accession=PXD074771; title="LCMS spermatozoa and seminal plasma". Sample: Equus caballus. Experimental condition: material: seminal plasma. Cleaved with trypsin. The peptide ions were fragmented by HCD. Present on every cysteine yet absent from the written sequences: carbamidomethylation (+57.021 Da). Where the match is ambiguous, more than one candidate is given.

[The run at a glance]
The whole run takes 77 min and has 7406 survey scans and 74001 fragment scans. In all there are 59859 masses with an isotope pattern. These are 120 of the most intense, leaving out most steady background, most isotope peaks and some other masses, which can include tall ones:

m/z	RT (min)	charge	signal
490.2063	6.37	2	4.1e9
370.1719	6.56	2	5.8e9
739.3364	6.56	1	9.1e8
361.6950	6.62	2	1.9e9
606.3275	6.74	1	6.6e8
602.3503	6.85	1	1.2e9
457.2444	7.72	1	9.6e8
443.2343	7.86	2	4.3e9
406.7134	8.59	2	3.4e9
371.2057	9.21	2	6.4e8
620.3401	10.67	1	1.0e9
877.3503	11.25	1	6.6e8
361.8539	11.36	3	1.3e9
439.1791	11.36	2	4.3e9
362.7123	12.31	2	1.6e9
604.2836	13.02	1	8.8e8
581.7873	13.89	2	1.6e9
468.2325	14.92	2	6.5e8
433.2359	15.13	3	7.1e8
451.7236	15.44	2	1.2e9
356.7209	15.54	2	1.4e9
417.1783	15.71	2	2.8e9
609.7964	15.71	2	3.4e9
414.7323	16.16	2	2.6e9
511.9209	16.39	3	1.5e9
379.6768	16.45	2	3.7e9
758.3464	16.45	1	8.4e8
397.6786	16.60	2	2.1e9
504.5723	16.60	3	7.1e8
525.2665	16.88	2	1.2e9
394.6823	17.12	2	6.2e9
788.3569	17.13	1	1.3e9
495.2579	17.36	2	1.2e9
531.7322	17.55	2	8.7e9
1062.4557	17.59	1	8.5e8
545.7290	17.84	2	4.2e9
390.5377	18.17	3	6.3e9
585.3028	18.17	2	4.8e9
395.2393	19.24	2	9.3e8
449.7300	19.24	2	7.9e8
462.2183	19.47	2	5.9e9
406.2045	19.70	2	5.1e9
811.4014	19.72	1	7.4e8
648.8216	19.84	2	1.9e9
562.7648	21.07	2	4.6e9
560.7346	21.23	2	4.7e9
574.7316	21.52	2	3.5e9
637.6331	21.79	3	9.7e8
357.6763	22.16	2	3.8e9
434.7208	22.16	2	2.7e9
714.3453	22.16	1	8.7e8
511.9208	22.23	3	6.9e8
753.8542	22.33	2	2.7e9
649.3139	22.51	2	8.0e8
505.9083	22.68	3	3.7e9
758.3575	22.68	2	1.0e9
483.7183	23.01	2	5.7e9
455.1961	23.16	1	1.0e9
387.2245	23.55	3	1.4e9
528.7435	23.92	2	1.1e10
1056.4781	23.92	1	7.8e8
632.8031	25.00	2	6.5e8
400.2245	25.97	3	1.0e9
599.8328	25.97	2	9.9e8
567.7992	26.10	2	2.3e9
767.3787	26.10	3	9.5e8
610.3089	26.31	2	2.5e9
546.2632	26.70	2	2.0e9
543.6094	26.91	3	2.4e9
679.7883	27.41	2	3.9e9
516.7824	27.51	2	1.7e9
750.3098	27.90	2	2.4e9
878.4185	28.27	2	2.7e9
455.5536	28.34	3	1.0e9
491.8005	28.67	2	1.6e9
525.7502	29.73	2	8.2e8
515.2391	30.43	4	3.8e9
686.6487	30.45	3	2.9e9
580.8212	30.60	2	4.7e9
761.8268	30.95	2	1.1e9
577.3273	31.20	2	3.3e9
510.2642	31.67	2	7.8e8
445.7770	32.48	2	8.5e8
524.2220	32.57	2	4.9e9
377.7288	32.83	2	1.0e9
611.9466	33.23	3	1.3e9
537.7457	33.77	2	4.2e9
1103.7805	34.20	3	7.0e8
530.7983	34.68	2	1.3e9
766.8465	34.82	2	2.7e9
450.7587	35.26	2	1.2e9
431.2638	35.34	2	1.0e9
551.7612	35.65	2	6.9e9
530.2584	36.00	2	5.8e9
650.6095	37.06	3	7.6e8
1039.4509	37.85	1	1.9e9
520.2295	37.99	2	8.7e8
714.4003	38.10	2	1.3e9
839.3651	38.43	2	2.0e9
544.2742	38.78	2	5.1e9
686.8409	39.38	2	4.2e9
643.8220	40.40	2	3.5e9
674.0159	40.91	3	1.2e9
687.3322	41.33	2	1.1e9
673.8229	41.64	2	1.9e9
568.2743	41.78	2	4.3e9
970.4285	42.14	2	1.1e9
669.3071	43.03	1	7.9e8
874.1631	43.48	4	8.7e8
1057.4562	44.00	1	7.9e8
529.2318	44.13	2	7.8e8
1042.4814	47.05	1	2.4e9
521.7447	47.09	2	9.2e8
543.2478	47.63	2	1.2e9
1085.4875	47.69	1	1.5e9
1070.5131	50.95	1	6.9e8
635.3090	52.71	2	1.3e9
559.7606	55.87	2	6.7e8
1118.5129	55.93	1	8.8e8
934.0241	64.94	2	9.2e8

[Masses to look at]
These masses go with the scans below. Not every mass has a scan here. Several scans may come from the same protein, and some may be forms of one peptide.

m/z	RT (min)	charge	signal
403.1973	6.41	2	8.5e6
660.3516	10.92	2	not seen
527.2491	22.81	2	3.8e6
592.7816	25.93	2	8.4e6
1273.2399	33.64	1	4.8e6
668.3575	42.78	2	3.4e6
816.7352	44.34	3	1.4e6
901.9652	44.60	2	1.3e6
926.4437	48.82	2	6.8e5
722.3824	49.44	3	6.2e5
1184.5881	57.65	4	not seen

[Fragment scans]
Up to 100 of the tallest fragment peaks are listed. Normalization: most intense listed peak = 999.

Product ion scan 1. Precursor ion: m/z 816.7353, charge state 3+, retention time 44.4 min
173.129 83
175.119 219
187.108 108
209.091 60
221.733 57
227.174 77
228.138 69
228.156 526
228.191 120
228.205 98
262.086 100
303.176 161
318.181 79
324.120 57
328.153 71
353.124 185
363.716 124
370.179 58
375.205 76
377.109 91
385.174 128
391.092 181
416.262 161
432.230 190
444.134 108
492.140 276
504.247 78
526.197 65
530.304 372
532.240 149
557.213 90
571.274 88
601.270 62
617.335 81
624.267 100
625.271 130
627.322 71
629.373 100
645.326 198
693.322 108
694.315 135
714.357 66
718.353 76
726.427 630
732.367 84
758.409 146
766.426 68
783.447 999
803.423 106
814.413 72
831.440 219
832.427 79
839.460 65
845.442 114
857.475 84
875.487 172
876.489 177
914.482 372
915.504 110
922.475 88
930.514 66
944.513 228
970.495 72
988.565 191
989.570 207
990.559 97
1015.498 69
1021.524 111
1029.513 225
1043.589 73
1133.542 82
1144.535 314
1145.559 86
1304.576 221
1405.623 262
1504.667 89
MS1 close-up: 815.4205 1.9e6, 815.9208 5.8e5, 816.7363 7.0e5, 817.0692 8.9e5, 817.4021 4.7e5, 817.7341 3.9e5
Candidates:
* VSPTEGFILVTCDDMGPVNLQR | 99%
Annotated peaks: y1 at 175.119, b2 at 187.108, internal IL at 227.174, internal TC at 262.086, y2 at 303.176, internal GFI at 318.181, internal PTE at 328.153, y6++ at 363.716, internal PTEG at 385.174, internal CDD at 391.092, y3 at 416.262, internal TCDD at 492.140, y4 at 530.304, internal PTEGF at 532.240, b6 at 571.274, y5 at 629.373, internal PTEGFI at 645.326, y12-H2O++ at 694.315, y6 at 726.427, y7-NH3 at 766.426, y7 at 783.447, y8 at 914.482, b9 at 944.513, y9 at 1029.513, b10 at 1043.589, y10 at 1144.535, y11 at 1304.576, y12 at 1405.623

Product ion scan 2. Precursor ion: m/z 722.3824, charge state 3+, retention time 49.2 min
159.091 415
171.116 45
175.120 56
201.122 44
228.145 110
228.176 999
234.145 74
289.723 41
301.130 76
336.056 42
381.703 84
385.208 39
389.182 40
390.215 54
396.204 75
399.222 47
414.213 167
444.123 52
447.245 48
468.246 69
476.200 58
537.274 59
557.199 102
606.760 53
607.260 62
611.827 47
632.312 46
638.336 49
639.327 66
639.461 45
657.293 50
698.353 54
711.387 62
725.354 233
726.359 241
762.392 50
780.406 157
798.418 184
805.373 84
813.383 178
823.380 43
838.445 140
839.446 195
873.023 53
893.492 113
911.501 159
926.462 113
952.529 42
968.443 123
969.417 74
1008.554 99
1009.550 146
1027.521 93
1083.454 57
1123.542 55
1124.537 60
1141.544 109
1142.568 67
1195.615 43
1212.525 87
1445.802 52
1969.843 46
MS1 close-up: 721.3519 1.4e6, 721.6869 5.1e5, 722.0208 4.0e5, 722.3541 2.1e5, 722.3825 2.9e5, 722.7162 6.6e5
Candidates:
* HYLPLSSILNTLDVMAYSK | 99%
Annotated peaks: y2 at 234.145, b2 at 301.130, internal PLSS at 385.208, b3-H2O at 396.204, b3 at 414.213, b8-H2O++ at 447.245, y4 at 468.246, b11-NH3++ at 611.827, y6 at 698.353, b6 at 711.387, y14-H2O++ at 762.392, b7-H2O at 780.406, b7 at 798.418, y7 at 813.383, b8-H2O at 893.492, b8 at 911.501, y8 at 926.462, y9 at 1027.521, y10-H2O at 1123.542, y10-NH3 at 1124.537, y10 at 1141.544

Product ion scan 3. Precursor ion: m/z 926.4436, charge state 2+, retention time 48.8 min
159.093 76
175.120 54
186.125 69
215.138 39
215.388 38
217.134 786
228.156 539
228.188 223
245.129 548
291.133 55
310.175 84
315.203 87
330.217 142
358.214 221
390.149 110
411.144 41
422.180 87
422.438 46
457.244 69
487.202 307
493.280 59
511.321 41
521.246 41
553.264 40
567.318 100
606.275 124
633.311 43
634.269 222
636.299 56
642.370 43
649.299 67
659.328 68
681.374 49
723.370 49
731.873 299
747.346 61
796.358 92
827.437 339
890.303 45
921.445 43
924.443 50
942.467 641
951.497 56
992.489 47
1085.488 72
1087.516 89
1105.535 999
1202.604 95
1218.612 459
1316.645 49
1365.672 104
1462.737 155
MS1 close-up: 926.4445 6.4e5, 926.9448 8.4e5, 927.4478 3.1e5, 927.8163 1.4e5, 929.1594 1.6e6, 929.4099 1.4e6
Candidates:
* (fo)-VYMVEPLAFDGTPEQK | 30%
Annotated peaks: b2 at 291.133, b3 at 422.180, b4 at 521.246, y6 at 659.328, b6 at 747.346, y8 at 921.445, y10 at 1105.535, y11 at 1202.604

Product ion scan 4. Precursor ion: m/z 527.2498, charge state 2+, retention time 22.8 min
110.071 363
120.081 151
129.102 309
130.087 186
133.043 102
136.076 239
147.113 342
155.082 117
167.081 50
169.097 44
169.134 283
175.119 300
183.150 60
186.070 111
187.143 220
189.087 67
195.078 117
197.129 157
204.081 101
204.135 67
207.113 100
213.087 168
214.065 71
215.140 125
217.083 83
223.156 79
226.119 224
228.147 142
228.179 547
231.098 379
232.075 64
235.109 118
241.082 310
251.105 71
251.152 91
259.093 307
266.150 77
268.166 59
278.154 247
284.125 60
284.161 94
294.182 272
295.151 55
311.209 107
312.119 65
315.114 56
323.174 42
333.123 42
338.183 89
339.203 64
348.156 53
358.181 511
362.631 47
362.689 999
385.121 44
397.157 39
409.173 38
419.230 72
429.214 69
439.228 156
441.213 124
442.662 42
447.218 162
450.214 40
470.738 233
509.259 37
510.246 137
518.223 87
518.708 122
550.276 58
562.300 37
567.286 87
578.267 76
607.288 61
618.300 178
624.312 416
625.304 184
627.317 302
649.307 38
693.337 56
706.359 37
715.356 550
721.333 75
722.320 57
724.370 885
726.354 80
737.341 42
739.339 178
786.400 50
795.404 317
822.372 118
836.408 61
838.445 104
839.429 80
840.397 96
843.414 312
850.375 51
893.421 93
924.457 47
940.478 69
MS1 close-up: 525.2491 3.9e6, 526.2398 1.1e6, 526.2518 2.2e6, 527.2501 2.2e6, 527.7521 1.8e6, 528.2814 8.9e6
Candidates:
* EEAPVSYMK | 99%
Annotated peaks: y1-H2O at 129.102, y1-NH3 at 130.087, immonium Y at 136.076, y1 at 147.113, a2 at 231.098, b2-H2O at 241.082, b2 at 259.093, internal PVS-H2O at 266.150, y2 at 278.154, internal PVS at 284.161, b3-H2O at 312.119, y6++ at 362.689, b4-H2O at 409.173, y3 at 441.213, internal PVSYM at 578.267, y5 at 627.317, y6-H2O at 706.359, y6 at 724.370, y7 at 795.404, y8 at 924.457
Probable co-eluting peptide: IPGAPPASMGR [z=2] - y1 at 175.119, b3 at 268.166, b4 at 339.203, y4 at 450.214, y6 at 618.300, y7 at 715.356, y9 at 843.414

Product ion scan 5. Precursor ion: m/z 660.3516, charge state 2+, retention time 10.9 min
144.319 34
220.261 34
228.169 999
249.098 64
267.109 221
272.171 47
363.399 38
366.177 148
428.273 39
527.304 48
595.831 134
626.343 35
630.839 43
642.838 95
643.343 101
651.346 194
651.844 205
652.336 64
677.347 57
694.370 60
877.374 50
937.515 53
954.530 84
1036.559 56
Candidates:
* EHVFIHERPR | 99%
Annotated peaks: b2-H2O at 249.098, b2 at 267.109, y2 at 272.171, b3 at 366.177, y3 at 428.273, y8++ at 527.304, y9++ at 595.831, precursor-H2O++ at 651.346, precursor-NH3++ at 651.844, y5-NH3 at 677.347, y5 at 694.370, y7-NH3 at 937.515, y7 at 954.530, y8-NH3 at 1036.559

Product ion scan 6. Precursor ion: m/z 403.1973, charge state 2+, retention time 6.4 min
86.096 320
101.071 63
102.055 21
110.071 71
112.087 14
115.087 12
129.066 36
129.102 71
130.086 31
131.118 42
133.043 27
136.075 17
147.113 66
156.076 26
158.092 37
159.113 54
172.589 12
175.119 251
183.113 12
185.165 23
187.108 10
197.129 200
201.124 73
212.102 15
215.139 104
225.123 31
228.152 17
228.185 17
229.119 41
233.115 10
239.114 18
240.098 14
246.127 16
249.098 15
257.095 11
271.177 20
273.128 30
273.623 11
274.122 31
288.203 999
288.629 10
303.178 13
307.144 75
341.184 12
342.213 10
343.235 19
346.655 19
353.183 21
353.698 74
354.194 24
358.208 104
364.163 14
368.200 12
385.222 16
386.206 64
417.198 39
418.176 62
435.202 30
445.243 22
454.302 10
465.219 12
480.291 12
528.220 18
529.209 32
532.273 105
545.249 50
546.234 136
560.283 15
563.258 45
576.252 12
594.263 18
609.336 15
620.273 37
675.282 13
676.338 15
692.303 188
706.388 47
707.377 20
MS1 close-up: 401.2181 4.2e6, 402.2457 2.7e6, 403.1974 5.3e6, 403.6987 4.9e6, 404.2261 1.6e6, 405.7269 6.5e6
Candidates:
* ICSSPNK | 99%
Annotated peaks: immonium L/I at 86.096, y1-H2O at 129.102, y1-NH3 at 130.086, immonium C(cam) at 133.043, y1 at 147.113, a2 at 246.127, b2 at 274.122, y3-NH3 at 341.184, y6++ at 346.655, y3 at 358.208, y4 at 445.243, y5 at 532.273, y6-NH3 at 675.282, y6 at 692.303

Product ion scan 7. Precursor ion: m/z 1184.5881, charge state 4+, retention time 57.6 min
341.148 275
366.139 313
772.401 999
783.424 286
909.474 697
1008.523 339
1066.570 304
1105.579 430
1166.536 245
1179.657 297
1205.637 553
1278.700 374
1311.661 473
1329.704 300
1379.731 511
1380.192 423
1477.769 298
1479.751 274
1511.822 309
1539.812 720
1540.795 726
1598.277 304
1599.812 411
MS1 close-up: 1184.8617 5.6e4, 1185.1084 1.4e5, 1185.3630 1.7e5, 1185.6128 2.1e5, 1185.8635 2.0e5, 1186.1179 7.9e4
Candidates: unidentified

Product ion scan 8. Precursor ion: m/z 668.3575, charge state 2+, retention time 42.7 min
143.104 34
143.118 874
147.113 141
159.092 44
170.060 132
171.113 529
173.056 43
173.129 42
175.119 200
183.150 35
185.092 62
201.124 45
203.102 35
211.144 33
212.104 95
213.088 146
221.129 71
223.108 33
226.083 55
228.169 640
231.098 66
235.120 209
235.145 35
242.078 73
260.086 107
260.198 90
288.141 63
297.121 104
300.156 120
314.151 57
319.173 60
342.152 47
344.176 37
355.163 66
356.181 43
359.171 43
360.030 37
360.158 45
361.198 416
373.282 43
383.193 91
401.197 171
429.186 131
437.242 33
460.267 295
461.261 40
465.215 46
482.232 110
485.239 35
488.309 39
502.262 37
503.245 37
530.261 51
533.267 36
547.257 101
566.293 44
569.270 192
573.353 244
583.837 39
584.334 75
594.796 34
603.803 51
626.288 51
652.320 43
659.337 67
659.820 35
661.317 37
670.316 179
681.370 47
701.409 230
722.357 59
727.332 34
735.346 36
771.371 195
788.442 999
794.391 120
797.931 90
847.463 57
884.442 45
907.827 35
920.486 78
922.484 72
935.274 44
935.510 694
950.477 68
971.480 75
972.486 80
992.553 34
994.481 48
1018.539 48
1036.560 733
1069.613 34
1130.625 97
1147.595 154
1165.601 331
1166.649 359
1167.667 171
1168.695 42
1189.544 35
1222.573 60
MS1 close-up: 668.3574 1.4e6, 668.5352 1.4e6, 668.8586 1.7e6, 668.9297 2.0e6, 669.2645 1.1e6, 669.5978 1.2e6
Candidates:
* GLETFSQLVWR | 99%
Annotated peaks: a2 at 143.118, immonium W at 159.092, b2 at 171.113, y1 at 175.119, internal ET-CO at 203.102, internal ET-H2O at 213.088, internal ET at 231.098, b3 at 300.156, y2-NH3 at 344.176, y2 at 361.198, b4-H2O at 383.193, y3 at 460.267, b5-H2O at 530.261, y4 at 573.353, y5 at 701.409, y6 at 788.442, y7 at 935.510, y8-H2O at 1018.539, y8 at 1036.560, y9-H2O at 1147.595, y9 at 1165.601

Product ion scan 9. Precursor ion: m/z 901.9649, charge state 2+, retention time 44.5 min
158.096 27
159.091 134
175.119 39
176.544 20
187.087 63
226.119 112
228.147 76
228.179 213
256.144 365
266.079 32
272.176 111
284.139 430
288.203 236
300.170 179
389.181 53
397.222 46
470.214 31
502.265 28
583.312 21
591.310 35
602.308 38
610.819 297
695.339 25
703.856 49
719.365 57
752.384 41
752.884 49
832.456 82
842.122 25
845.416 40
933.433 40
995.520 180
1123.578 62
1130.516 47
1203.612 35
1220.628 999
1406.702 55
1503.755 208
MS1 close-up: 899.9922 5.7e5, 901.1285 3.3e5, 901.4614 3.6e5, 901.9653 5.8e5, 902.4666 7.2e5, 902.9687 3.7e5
Candidates:
* LWPWPQYIQTSDLR | 99%
Annotated peaks: immonium W at 159.091, y1 at 175.119, internal PQ at 226.119, internal WP-CO at 256.144, a2 at 272.176, internal WP at 284.139, y2 at 288.203, b2 at 300.170, internal PQY at 389.181, b3 at 397.222, internal PQYI at 502.265, b4 at 583.312, y5 at 591.310, y10-NH3++ at 602.308, y10++ at 610.819, y11-NH3++ at 695.339, y11++ at 703.856, y6 at 719.365, y12++ at 752.384, y12++ M+1 at 752.884, y7 at 832.456, y13++ at 845.416, y8 at 995.520, y9 at 1123.578, y10-NH3 at 1203.612, y10 at 1220.628, y11 at 1406.702, y12 at 1503.755

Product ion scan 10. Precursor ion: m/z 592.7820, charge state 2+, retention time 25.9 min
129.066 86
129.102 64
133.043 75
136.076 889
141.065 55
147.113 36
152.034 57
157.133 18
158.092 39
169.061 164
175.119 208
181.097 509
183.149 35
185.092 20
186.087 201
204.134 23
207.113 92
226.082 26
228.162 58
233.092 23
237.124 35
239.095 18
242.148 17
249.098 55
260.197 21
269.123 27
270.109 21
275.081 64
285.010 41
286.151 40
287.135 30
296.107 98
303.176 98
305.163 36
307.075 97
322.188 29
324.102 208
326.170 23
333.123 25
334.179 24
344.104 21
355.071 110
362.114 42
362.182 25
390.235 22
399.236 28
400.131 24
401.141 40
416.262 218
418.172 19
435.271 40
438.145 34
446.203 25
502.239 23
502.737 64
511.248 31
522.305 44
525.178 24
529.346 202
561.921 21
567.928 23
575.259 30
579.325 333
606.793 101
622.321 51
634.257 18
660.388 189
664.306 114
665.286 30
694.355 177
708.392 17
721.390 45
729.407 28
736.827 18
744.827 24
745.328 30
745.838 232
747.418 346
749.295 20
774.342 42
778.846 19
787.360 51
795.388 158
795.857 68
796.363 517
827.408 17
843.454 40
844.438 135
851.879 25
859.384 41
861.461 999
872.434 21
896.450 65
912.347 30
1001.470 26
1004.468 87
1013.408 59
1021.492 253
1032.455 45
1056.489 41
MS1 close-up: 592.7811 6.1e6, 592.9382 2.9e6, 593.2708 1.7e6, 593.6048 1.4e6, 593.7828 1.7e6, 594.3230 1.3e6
Candidates:
* YCNSMILQR | 99%
Annotated peaks: immonium C(cam) at 133.043, immonium Y at 136.076, y1-NH3 at 158.092, y1 at 175.119, internal LQ at 242.148, internal CN at 275.081, y2-NH3 at 286.151, a2 at 296.107, y2 at 303.176, y5-NH3++ at 322.188, b2 at 324.102, internal NSM at 333.123, internal CNS-H2O at 344.104, internal CNS at 362.114, y3-NH3 at 399.236, y3 at 416.262, b3 at 438.145, internal NSMI at 446.203, y8-NH3++ at 502.737, y8++ at 511.248, b4 at 525.178, y4 at 529.346, y5 at 660.388, y6-H2O at 729.407, y6 at 747.418, y7-H2O at 843.454, y7-NH3 at 844.438, y7 at 861.461, y8-NH3 at 1004.468, y8 at 1021.492
Probable co-eluting peptide: GQTYDRCTTDGSLFR [z=3] - b2 at 186.087, b3 at 287.135, y3 at 435.271, y4 at 522.305, y5 at 579.325, y6 at 694.355, y8 at 896.450

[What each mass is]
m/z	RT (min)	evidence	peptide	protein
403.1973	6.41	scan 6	ICSSPNK	RNASE12
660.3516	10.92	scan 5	EHVFIHERPR	RNASE12
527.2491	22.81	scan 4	EEAPVSYMK	HEXA
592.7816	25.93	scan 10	YCNSMILQR	RNASE12
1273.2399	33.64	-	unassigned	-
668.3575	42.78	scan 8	GLETFSQLVWR	HEXA
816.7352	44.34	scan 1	VSPTEGFILVTCDDMGPVNLQR	RNASE12
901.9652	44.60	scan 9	LWPWPQYIQTSDLR	HEXA
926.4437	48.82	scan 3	(fo)-VYMVEPLAFDGTPEQK (only a guess)	HEXA, if the peptide is right
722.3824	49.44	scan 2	HYLPLSSILNTLDVMAYSK	HEXA
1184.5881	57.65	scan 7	unassigned	-

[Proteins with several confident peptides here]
- Scans 1, 5, 6 and 10: 4 peptides of Inactive ribonuclease-like protein 10 (RNASE12, A0A9L0RC94). These scans cover residues 103-111, 123-132, 137-143 and 181-202 of its 205 residues.
- Scans 2, 4, 8 and 9: 4 peptides of Beta-hexosaminidase (HEXA, A0A5F5PPC4). These scans cover residues 23-36, 138-148, 179-197 and 394-402 of its 529 residues. Scan 3 may belong here too.